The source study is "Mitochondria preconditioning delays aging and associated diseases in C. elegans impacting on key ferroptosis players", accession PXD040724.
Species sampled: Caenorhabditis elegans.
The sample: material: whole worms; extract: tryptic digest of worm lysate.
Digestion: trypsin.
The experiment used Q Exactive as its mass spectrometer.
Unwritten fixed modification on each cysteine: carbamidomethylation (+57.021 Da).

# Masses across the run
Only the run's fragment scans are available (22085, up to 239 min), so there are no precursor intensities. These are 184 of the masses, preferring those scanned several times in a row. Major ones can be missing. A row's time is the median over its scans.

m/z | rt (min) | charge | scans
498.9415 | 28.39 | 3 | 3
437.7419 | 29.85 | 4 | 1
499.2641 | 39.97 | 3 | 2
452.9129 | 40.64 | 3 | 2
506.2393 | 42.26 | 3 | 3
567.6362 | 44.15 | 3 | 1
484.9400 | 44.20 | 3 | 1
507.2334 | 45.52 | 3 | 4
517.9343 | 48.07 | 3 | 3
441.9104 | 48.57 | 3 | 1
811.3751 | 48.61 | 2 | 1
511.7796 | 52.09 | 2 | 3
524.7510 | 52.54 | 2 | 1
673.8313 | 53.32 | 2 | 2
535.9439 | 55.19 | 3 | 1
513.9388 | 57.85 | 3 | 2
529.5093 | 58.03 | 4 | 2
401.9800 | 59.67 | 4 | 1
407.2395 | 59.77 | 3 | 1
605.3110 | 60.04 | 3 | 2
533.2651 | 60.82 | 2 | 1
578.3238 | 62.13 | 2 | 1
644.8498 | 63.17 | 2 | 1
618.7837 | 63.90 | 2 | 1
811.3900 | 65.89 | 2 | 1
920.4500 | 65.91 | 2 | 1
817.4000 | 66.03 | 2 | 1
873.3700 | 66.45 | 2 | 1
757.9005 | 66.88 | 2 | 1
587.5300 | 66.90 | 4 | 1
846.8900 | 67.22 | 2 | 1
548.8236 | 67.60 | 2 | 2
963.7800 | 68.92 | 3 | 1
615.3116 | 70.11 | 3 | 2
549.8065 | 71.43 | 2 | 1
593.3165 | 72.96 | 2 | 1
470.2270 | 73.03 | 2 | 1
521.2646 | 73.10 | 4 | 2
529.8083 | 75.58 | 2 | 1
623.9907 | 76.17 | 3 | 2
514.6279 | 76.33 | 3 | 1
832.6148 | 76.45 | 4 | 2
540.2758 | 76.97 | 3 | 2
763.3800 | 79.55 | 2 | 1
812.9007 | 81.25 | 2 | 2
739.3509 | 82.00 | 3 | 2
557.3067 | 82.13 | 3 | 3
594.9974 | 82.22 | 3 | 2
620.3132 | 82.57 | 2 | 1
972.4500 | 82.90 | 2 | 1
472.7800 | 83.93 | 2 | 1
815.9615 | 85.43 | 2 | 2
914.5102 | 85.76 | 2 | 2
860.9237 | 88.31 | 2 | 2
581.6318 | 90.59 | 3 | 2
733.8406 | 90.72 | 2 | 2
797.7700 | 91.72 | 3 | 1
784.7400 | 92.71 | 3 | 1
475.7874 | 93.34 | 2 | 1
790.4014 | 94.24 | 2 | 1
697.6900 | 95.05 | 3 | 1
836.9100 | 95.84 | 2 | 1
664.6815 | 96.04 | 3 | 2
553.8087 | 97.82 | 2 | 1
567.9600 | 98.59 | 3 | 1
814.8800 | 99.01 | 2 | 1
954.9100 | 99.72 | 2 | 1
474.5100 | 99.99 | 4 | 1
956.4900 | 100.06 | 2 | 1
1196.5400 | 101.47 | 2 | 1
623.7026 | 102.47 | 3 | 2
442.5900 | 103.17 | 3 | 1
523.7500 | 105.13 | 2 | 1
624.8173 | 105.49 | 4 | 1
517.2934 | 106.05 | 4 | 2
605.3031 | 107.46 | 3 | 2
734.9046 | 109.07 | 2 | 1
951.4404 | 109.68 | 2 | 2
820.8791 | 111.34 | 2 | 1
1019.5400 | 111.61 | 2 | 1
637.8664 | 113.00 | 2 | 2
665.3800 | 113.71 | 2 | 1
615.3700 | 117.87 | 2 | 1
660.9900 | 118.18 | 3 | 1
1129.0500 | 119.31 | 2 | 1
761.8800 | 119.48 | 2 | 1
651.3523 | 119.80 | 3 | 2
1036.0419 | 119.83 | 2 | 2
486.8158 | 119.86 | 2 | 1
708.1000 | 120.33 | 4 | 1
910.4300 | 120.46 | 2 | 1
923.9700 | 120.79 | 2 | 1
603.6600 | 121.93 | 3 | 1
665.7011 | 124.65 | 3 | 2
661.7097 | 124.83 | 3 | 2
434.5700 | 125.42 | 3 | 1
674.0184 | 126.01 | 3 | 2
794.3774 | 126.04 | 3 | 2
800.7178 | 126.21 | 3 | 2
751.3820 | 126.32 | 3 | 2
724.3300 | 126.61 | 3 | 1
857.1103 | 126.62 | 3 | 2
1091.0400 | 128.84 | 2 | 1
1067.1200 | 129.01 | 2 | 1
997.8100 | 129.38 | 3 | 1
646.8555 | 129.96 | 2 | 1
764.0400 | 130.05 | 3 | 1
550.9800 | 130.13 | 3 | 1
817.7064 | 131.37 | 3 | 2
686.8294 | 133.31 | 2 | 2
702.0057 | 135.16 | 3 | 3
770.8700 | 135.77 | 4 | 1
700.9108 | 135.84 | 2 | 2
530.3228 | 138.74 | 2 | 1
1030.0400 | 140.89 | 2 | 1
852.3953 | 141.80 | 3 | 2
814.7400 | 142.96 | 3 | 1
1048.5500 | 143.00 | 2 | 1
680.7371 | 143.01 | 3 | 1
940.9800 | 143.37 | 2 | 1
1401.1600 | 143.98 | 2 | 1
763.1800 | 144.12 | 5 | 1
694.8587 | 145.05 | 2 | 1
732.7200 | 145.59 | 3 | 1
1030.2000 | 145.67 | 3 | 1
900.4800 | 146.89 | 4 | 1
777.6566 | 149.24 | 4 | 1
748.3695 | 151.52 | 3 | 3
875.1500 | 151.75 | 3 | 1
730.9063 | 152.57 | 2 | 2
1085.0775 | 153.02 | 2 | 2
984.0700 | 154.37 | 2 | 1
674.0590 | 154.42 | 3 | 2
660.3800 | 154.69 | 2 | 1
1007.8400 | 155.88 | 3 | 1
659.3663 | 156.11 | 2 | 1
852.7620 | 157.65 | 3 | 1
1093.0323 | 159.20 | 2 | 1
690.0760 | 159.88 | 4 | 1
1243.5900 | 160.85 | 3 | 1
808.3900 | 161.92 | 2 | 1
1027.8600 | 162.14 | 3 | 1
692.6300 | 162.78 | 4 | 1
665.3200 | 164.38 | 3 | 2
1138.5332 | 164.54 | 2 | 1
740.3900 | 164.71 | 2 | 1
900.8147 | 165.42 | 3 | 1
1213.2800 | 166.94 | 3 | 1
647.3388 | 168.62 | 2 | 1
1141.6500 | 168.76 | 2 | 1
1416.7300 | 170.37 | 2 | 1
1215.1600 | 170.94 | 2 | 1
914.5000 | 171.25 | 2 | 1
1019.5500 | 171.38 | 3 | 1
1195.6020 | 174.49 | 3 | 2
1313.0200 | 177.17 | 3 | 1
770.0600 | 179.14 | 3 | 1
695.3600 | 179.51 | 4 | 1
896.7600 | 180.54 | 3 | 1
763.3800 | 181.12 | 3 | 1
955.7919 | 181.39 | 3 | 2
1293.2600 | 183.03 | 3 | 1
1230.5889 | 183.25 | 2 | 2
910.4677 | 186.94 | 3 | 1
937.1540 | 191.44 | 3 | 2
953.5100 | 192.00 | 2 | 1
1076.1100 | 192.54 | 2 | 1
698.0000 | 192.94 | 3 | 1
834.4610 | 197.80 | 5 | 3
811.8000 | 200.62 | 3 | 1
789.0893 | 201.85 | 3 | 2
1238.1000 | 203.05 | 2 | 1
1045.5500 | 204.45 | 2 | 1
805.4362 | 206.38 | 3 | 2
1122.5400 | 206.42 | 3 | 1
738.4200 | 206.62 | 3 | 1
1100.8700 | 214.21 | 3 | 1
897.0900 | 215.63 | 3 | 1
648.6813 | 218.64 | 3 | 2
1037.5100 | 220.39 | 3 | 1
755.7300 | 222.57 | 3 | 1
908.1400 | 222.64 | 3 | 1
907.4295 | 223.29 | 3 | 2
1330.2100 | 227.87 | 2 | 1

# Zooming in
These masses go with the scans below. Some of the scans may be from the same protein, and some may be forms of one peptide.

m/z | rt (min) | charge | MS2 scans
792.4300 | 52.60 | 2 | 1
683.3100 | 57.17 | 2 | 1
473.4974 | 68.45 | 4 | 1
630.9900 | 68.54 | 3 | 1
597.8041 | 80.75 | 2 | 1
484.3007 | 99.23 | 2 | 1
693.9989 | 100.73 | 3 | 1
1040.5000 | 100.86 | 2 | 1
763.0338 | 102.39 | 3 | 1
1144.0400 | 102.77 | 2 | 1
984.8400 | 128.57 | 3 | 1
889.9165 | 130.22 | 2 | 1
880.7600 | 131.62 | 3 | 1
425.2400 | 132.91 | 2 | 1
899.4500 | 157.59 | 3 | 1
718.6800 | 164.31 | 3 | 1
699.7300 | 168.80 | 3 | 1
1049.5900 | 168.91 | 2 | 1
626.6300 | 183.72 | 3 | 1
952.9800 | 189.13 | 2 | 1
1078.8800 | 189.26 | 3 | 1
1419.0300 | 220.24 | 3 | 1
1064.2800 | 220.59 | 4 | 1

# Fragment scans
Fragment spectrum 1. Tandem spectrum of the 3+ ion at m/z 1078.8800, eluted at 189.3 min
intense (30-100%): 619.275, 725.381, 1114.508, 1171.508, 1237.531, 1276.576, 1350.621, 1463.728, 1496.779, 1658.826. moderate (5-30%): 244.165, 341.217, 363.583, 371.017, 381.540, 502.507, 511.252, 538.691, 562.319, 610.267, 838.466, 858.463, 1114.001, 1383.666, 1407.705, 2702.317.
Candidate peptides:
- [+42.0106]-SLNTSHTPDGQGILIYNGEMILLYTTNVK | fairly high, 90%
Source protein: GRAM domain-containing protein (C18B2.4, Q18075)
Assigned peaks: 562.319: y5, 610.267: b12-H2O(2+), 619.275: b12(2+), 725.381: y6, 838.466: y7, 1237.531: b12, 1350.621: b13, 1463.728: b14, 1496.779: y27(2+), 1658.826: y14

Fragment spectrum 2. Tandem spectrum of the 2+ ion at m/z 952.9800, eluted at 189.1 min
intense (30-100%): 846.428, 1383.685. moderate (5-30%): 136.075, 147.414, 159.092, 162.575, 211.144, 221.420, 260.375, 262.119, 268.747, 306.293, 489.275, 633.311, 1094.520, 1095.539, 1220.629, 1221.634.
Candidate peptides:
- GFGFIYFNLIEDATAAR | fairly high, 90%
Source protein: RRM domain-containing protein (rsp-8, Q9XTZ2)
Assigned peaks: 136.075: imm. Y, 262.119: b3, 489.275: y5, 846.428: y8, 1220.629: y11, 1221.634: y11 iso1, 1383.685: y12

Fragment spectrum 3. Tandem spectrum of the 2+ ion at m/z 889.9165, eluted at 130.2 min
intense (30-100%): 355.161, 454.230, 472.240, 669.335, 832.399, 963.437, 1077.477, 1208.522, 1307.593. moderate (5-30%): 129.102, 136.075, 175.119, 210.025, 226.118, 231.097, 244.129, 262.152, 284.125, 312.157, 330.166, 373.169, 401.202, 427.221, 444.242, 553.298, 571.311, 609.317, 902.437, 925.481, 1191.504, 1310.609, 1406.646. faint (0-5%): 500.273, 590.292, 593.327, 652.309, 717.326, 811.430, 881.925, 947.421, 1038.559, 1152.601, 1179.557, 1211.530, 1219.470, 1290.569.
Candidate peptides:
- AATEVVMNMYPFYSR | high, 99%
Source protein: DNA replication licensing factor MCM2 (mcm-2, Q9XXI9)
Assigned peaks: 136.075: imm. Y, 175.119: y1, 226.118: b3-H2O, 231.097: internal TE, 244.129: b3, 262.152: y2, 312.157: internal TEV-H2O, 330.166: internal TEV, 355.161: b4-H2O, 373.169: b4, 401.202: internal ATEV, 444.242: a5, 454.230: b5-H2O, 472.240: b5, 553.298: b6-H2O, 571.311: b6, 652.309: y5-NH3, 669.335: y5, 832.399: y6, 947.421: b9, 963.437: y7, 1077.477: y8, 1191.504: y9-NH3, 1208.522: y9, 1290.569: y10-NH3, 1307.593: y10, 1406.646: y11

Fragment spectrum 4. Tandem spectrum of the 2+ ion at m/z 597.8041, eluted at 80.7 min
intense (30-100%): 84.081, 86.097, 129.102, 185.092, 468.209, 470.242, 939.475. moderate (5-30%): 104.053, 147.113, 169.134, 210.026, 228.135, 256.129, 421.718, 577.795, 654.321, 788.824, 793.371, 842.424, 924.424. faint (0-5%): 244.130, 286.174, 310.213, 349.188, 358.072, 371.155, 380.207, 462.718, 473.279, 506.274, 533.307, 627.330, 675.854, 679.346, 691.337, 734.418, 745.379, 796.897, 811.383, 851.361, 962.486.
Candidate peptides:
- [+42.0106]-AAAPPSADPLDK | fairly high, 90%
Source protein: Serine/threonine-protein phosphatase 2A catalytic subunit (let-92, G5EGK8)
Assigned peaks: 84.081: imm. K-NH3, 86.097: imm. L/I, 129.102: y1-H2O, 147.113: y1, 185.092: b2, 228.135: a3, 244.130: y2-H2O, 256.129: b3, 371.155: internal PSAD, 421.718: y8(2+), 468.209: internal PPSAD, 470.242: y9(2+), 745.379: y7, 842.424: y8, 939.475: y9

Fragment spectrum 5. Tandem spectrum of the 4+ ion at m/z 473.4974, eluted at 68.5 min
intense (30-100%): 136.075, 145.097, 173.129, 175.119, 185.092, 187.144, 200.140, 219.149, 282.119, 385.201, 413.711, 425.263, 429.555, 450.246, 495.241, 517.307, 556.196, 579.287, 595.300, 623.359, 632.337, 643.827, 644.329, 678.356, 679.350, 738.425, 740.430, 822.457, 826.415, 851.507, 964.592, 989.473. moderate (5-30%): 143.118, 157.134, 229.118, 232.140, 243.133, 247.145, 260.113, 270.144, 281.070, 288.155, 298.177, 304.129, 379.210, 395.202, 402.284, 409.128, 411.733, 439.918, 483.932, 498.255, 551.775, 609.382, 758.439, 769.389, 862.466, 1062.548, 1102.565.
Candidate peptides:
- VFSSIAPSIYGHDDVKR | high, 99%
Source protein: DNA replication licensing factor MCM2 (mcm-2, Q9XXI9)
Assigned peaks: 136.075: imm. Y, 175.119: y1, 219.149: a2, 247.145: b2, 270.144: internal SSI-H2O, 288.155: internal SSI, 298.177: internal PSI, 385.201: y6(2+), 402.284: y3, 413.711: y7(2+), 429.555: y11(3+), 495.241: y8(2+), 517.307: y4, 595.300: y10(2+), 632.337: y5, 643.827: y11(2+), 644.329: y11(2+) iso1, 679.350: y12(2+), 769.389: y6, 826.415: y7, 989.473: y8, 1102.565: y9

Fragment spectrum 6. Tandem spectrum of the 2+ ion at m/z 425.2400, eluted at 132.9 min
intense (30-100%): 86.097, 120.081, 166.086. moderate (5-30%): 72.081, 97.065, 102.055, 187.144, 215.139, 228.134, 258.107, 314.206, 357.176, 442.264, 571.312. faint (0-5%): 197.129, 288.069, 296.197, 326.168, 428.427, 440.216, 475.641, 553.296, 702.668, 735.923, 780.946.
Candidate peptides:
- TIVQEIF | high, 99%
Source protein: DNA replication licensing factor MCM2 (mcm-2, Q9XXI9)
Assigned peaks: 72.081: imm. V, 86.097: imm. L/I, 102.055: imm. E, 120.081: imm. F, 166.086: y1, 187.144: a2, 197.129: b2-H2O, 215.139: b2, 228.134: internal VQ, 258.107: internal QE, 296.197: b3-H2O, 314.206: b3, 357.176: internal VQE, 442.264: b4, 553.296: b5-H2O, 571.312: b5

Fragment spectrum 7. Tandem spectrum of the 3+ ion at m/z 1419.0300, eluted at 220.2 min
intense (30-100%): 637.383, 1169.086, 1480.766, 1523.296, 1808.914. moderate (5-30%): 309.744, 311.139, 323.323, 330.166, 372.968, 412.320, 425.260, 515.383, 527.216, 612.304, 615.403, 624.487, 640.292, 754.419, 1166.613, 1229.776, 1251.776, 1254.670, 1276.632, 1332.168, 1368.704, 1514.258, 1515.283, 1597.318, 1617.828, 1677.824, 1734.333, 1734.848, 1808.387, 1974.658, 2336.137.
Candidate peptides:
- YFTDLFDCFPLTALVDGQ[+0.9840]IFCLHGGLSPSIDTLDHIR | medium, 65%
- YFTDLFDCFPLTALVDGQIFCLHGGLSPSIDTLDHIR with an M+1 precursor | very low, 25%
The extra dalton could be deamidation or an isotope peak.
Source protein: Serine/threonine-protein phosphatase 2A catalytic subunit (let-92, G5EGK8)
Assigned peaks (best match): 311.139: b2, 330.166: internal TDL, 425.260: y3, 527.216: b4, 612.304: a5, 640.292: b5, 754.419: y6, 1166.613: y10, 1169.086: y21(2+), 1480.766: y14, 1515.283: y28-NH3(2+), 1597.318: y29(2+), 1617.828: y15, 1734.848: y31(2+), 1808.387: y32(2+)

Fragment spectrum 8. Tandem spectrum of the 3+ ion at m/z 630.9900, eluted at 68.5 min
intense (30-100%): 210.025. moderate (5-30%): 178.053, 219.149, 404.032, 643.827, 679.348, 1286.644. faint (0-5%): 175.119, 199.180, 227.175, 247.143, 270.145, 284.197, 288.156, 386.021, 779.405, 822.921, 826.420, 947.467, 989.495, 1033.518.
Same neutral mass as scan 5, in a different charge state and at about the same time. Shared peaks include that scan's b2, y1, y7, y8, y11(2+) and y12(2+).
Candidate peptides:
- VFSSIAPSIYGHDDVKR | fairly high, 90%
Source protein: DNA replication licensing factor MCM2 (mcm-2, Q9XXI9)
Assigned peaks: 175.119: y1, 219.149: a2, 247.143: b2, 270.145: internal SSI-H2O, 288.156: internal SSI, 643.827: y11(2+), 679.348: y12(2+), 779.405: y14(2+), 822.921: y15(2+), 826.420: y7, 989.495: y8, 1286.644: y11

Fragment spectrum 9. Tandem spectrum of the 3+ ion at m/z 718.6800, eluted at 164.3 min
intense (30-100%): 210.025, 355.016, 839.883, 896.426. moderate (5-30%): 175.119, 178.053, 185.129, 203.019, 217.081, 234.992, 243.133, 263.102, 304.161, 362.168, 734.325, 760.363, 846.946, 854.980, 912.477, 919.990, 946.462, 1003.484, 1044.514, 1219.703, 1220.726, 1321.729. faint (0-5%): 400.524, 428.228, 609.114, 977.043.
Candidate peptides:
- FDVLCVIRDSVDSVEDER with an M+1 precursor | fairly high, 90%
Source protein: DNA replication licensing factor MCM2 (mcm-2, Q9XXI9)
Assigned peaks: 175.119: y1, 263.102: b2, 304.161: y2, 362.168: b3, 734.325: y6, 839.883: y14(2+), 896.426: y15(2+), 1003.484: y17(2+)

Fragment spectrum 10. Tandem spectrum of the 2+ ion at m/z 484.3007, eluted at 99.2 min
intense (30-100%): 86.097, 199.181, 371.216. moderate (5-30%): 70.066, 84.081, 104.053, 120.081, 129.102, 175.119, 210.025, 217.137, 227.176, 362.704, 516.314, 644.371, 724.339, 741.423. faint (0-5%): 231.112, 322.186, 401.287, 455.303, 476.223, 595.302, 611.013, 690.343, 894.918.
Candidate peptides:
- LIPQDLLR | high, 99%
Source protein: DNA replication licensing factor MCM2 (mcm-2, Q9XXI9)
Assigned peaks: 70.066: imm. P, 86.097: imm. L/I, 175.119: y1, 199.181: a2, 227.176: b2, 362.704: y6-NH3(2+), 371.216: y6(2+), 401.287: y3, 516.314: y4, 644.371: y5, 741.423: y6

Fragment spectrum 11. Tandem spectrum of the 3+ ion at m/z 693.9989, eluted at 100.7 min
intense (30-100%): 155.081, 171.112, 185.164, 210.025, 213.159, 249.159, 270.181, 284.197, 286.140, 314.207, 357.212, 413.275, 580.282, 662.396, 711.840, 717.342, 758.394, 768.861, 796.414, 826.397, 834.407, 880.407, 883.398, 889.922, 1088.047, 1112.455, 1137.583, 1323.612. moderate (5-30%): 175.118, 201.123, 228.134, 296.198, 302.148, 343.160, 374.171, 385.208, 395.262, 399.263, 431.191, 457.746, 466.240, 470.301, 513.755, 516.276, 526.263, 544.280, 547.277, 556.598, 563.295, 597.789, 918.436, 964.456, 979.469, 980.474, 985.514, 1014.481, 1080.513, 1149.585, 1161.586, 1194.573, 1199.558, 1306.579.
Candidate peptides:
- GPFELNVENTVYHNYQR | high, 99%
Source protein: DNA replication licensing factor MCM2 (mcm-2, Q9XXI9)
Assigned peaks: 155.081: b2, 175.118: y1, 302.148: b3, 343.160: internal NVE, 374.171: internal PFE, 431.191: b4, 466.240: y3, 526.263: b5-H2O, 544.280: b5, 580.282: y4, 597.789: y9(2+), 711.840: y11(2+), 717.342: y5, 768.861: y12(2+), 880.407: y6, 889.922: y14(2+), 979.469: y7, 980.474: y7 iso1, 1080.513: y8, 1194.573: y9, 1306.579: y10-NH3, 1323.612: y10

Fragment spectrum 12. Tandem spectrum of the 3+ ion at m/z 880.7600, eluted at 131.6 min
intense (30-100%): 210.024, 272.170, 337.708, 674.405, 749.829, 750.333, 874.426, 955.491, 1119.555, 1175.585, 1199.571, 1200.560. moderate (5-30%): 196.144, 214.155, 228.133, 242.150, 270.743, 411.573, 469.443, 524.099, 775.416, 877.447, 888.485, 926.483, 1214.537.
Candidate peptides: unidentified

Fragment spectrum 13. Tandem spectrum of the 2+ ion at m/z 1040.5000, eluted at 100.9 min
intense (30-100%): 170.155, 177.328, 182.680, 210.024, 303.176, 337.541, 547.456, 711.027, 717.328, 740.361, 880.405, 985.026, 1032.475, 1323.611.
Candidate peptides:
- GPFELNVENTVYHNYQR | low, 60%
- something unlisted | low, 40%
Source protein: DNA replication licensing factor MCM2 (mcm-2, Q9XXI9), if the peptide is right
Assigned peaks: 303.176: y2, 740.361: b7-NH3, 880.405: y6, 1323.611: y10

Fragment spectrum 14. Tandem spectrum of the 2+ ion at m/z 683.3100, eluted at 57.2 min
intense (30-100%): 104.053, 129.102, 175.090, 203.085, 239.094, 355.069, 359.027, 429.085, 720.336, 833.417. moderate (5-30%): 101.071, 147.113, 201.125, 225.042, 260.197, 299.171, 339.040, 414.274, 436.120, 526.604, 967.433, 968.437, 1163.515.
Candidate peptides:
- MASDQLTDEDIK | fairly high, 90%
Source protein: DNA replication licensing factor MCM2 (mcm-2, Q9XXI9)
Assigned peaks: 101.071: imm. Q, 104.053: imm. M, 129.102: y1-H2O, 147.113: y1, 175.090: a2, 203.085: b2, 260.197: y2, 720.336: y6, 833.417: y7

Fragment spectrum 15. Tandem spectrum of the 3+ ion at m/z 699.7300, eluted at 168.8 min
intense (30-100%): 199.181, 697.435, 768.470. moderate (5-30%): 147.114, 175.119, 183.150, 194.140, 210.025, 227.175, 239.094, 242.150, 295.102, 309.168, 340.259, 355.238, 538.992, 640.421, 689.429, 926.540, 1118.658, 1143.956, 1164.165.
Candidate peptides:
- LIFSLEEEPLGTAGPLALAR | fairly high, 90%
Source protein: Mannose-1-phosphate guanylyltransferase catalytic subunit beta (tag-335, A3QMC8)
Assigned peaks: 175.119: y1, 199.181: a2, 227.175: b2, 697.435: y7, 768.470: y8, 926.540: y10, 1118.658: y12-H2O

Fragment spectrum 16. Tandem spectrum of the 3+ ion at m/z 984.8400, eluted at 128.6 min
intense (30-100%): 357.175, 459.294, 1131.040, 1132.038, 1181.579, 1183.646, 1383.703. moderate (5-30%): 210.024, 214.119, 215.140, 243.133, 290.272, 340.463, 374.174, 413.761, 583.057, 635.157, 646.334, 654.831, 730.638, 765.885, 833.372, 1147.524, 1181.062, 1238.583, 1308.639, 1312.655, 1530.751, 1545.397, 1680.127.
Candidate peptides:
- IENVKPFYTSEIFASNNFLYDPSKK with an M+1 precursor | fairly high, 90%
Source protein: DNA replication licensing factor MCM2 (mcm-2, Q9XXI9)
Assigned peaks: 215.140: a2, 243.133: b2, 357.175: b3, 459.294: y4, 654.831: b11(2+), 765.885: y13(2+), 1181.062: b20-NH3(2+), 1238.583: b21-NH3(2+), 1308.639: b11, 1312.655: y11, 1383.703: y12, 1530.751: y13

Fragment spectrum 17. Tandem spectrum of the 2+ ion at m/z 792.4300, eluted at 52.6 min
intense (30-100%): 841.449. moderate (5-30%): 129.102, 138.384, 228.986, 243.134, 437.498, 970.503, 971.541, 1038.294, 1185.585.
Candidate peptides:
- EILEKEPNVQEVR with an M+1 precursor | fairly high, 90%
Source protein: Serine/threonine-protein phosphatase 2A catalytic subunit (let-92, G5EGK8)
Assigned peaks: 243.134: b2, 841.449: y7, 970.503: y8

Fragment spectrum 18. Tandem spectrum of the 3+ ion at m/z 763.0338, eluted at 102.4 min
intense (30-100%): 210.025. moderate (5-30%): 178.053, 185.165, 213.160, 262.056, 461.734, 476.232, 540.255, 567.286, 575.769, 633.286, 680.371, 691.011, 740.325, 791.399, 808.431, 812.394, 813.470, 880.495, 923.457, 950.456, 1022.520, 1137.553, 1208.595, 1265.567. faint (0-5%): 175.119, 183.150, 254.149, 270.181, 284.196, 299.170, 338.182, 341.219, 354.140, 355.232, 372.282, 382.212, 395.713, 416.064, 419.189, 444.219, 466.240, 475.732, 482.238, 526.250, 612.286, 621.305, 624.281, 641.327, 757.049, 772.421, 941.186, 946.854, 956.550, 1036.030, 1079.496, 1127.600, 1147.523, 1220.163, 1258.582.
Candidate peptides:
- [+42.0106]-SSHKEEPLEADVDQLTQYR | high, 99%
Source protein: Cytochrome b-c1 complex subunit 6 (CELE_T27E9.2, O45864)
Assigned peaks: 175.119: y1, 338.182: y2, 354.140: b3, 395.713: y6-H2O(2+), 419.189: b7(2+), 466.240: y3, 475.732: b8(2+), 482.238: b4, 526.250: internal PLEAD, 540.255: b9(2+), 567.286: y4, 575.769: b10(2+), 624.281: b11-H2O(2+), 633.286: b11(2+), 680.371: y5, 691.011: y17(3+), 740.325: b6, 791.399: y6-NH3, 808.431: y6, 923.457: y7, 950.456: b8, 1022.520: y8, 1079.496: b9, 1137.553: y9, 1208.595: y10, 1265.567: b11

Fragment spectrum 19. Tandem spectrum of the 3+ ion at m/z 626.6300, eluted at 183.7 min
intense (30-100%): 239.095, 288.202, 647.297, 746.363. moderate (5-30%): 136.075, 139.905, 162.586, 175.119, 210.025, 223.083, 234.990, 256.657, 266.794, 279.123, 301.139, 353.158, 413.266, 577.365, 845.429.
Candidate peptides:
- LDFYEYAMVVEDDLR | fairly high, 90%
Source protein: Putative serine protease F56F10.1 (F56F10.1, P90893)
Assigned peaks: 136.075: imm. Y, 175.119: y1, 288.202: y2, 647.297: y5, 746.363: y6, 845.429: y7

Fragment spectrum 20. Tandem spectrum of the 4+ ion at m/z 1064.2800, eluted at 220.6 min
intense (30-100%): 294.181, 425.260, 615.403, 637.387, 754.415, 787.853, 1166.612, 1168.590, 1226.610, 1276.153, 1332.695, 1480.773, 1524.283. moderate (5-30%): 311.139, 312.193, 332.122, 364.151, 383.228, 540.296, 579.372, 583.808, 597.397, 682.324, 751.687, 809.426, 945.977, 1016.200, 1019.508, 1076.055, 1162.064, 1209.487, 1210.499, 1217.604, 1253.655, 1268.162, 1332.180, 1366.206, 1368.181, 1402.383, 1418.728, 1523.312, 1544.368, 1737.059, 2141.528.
Candidate peptides:
- YFTDLFDCFPLTALVDGQIFCLHGGLSPSIDTLDHIR | fairly high, 90%
Source protein: Serine/threonine-protein phosphatase 2A catalytic subunit (let-92, G5EGK8)
Assigned peaks: 294.181: internal PLT-H2O, 311.139: b2, 312.193: internal PLT, 364.151: internal FTD, 383.228: internal PLTA, 425.260: y3, 540.296: y4, 583.808: y10(2+), 754.415: y6, 809.426: y15(2+), 945.977: y17(2+), 1019.508: y18(2+), 1076.055: y19(2+), 1166.612: y10, 1168.590: y21(2+), 1209.487: b9, 1217.604: y22-NH3(2+), 1253.655: y11, 1332.180: y24(2+), 1480.773: y14, 1523.312: y28(2+)

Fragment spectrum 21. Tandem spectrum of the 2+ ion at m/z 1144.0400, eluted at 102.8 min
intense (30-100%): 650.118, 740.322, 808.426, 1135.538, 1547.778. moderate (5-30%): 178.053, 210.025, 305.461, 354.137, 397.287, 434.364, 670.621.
The same neutral mass as scan 18, in a different charge state and at about the same time. Recurring here: scan 18's b3, b6 and y6.
Candidate peptides:
- [+42.0106]-SSHKEEPLEADVDQLTQYR | low, 60%
- something unlisted | low, 40%
Source protein: Cytochrome b-c1 complex subunit 6 (CELE_T27E9.2, O45864), if the peptide is right
Assigned peaks: 354.137: b3, 740.322: b6, 808.426: y6, 1135.538: parent-NH3(2+), 1547.778: y13

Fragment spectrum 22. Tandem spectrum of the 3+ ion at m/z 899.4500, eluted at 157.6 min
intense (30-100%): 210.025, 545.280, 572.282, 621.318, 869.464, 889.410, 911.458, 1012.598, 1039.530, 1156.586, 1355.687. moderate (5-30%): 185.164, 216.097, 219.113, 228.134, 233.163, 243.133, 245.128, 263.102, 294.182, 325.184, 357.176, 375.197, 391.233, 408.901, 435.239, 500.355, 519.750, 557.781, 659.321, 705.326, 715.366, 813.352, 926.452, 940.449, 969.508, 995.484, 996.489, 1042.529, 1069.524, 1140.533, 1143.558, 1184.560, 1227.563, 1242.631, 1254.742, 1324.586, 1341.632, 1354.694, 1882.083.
Candidate peptides:
- KHLEGDAPFFVLNSDVICDFPFK with an M+1 precursor | fairly high, 85%
- something unlisted | very low, 15%
Source protein: Mannose-1-phosphate guanylyltransferase catalytic subunit beta (tag-335, A3QMC8)
Assigned peaks: 294.182: y2, 391.233: y3, 621.318: b11(2+), 813.352: y6, 926.452: y7, 995.484: b9, 996.489: b9 iso1, 1140.533: y9, 1227.563: y10, 1324.586: y11-NH3, 1341.632: y11, 1354.694: b12, 1355.687: b12 iso1

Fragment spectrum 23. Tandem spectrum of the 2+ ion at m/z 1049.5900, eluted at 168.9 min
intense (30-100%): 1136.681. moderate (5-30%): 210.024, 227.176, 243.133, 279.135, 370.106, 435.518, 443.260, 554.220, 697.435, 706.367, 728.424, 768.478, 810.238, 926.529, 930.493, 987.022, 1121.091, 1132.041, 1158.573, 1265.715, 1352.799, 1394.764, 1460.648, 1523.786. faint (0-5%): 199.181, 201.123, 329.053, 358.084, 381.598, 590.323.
Candidate peptides:
- LIFSLEEEPLGTAGPLALAR with an M+1 precursor | fairly high, 90%
Source protein: Mannose-1-phosphate guanylyltransferase catalytic subunit beta (tag-335, A3QMC8)
Assigned peaks: 199.181: a2, 201.123: internal SL, 227.176: b2, 243.133: internal LE, 443.260: b4-H2O, 697.435: y7, 768.478: y8, 926.529: y10, 1136.681: y12, 1265.715: y13, 1394.764: y14, 1523.786: y15

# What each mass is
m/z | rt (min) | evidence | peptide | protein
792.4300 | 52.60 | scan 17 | EILEKEPNVQEVR with an M+1 precursor | let-92
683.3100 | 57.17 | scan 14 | MASDQLTDEDIK | mcm-2
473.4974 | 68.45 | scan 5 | VFSSIAPSIYGHDDVKR | mcm-2
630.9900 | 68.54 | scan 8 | VFSSIAPSIYGHDDVKR | mcm-2
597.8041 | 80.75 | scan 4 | [+42.0106]-AAAPPSADPLDK | let-92
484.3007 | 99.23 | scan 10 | LIPQDLLR | mcm-2
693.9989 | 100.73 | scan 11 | GPFELNVENTVYHNYQR | mcm-2
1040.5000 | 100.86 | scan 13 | GPFELNVENTVYHNYQR (uncertain) | mcm-2, if the peptide is right
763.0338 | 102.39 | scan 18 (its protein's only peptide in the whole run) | [+42.0106]-SSHKEEPLEADVDQLTQYR | Cytochrome b-c1 complex subunit 6 (O45864) (rests on one peptide)
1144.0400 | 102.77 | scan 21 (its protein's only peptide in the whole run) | [+42.0106]-SSHKEEPLEADVDQLTQYR (uncertain) | Cytochrome b-c1 complex subunit 6 (O45864), if the peptide is right (rests on one peptide)
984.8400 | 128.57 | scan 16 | IENVKPFYTSEIFASNNFLYDPSKK with an M+1 precursor | mcm-2
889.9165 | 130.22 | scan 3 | AATEVVMNMYPFYSR | mcm-2
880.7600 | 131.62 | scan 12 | not assigned | -
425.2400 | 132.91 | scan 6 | TIVQEIF | mcm-2
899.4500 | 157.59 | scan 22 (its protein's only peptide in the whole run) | KHLEGDAPFFVLNSDVICDFPFK with an M+1 precursor | tag-335 (rests on one peptide)
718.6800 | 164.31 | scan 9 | FDVLCVIRDSVDSVEDER with an M+1 precursor | mcm-2
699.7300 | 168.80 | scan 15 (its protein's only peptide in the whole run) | LIFSLEEEPLGTAGPLALAR | tag-335 (rests on one peptide)
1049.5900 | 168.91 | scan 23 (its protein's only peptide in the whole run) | LIFSLEEEPLGTAGPLALAR with an M+1 precursor | tag-335 (rests on one peptide)
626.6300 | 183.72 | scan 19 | LDFYEYAMVVEDDLR | F56F10.1
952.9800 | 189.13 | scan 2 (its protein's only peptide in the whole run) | GFGFIYFNLIEDATAAR | rsp-8 (rests on one peptide)
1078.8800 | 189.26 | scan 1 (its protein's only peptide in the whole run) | [+42.0106]-SLNTSHTPDGQGILIYNGEMILLYTTNVK | C18B2.4 (rests on one peptide)
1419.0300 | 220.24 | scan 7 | YFTDLFDCFPLTALVDGQ[+0.9840]IFCLHGGLSPSIDTLDHIR (uncertain) | let-92
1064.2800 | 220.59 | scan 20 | YFTDLFDCFPLTALVDGQIFCLHGGLSPSIDTLDHIR | let-92

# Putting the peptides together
- Scans 3, 5, 6, 8, 9, 10, 11, 14 and 16: 8 peptides of DNA replication licensing factor MCM2 (mcm-2, Q9XXI9). These scans cover residues 238-252, 335-351, 426-437, 452-468, 632-649, 688-695 and 850-881 of its 881 residues. Scan 13 may belong here too.
- Scans 4, 7, 17 and 20: 3 peptides of Serine/threonine-protein phosphatase 2A catalytic subunit (let-92, G5EGK8). These scans cover residues 2-13, 46-58 and 154-190 of its 318 residues.
- Scans 15, 22 and 23: 2 peptides of Mannose-1-phosphate guanylyltransferase catalytic subunit beta (tag-335, A3QMC8). These scans cover residues 75-117 of its 365 residues.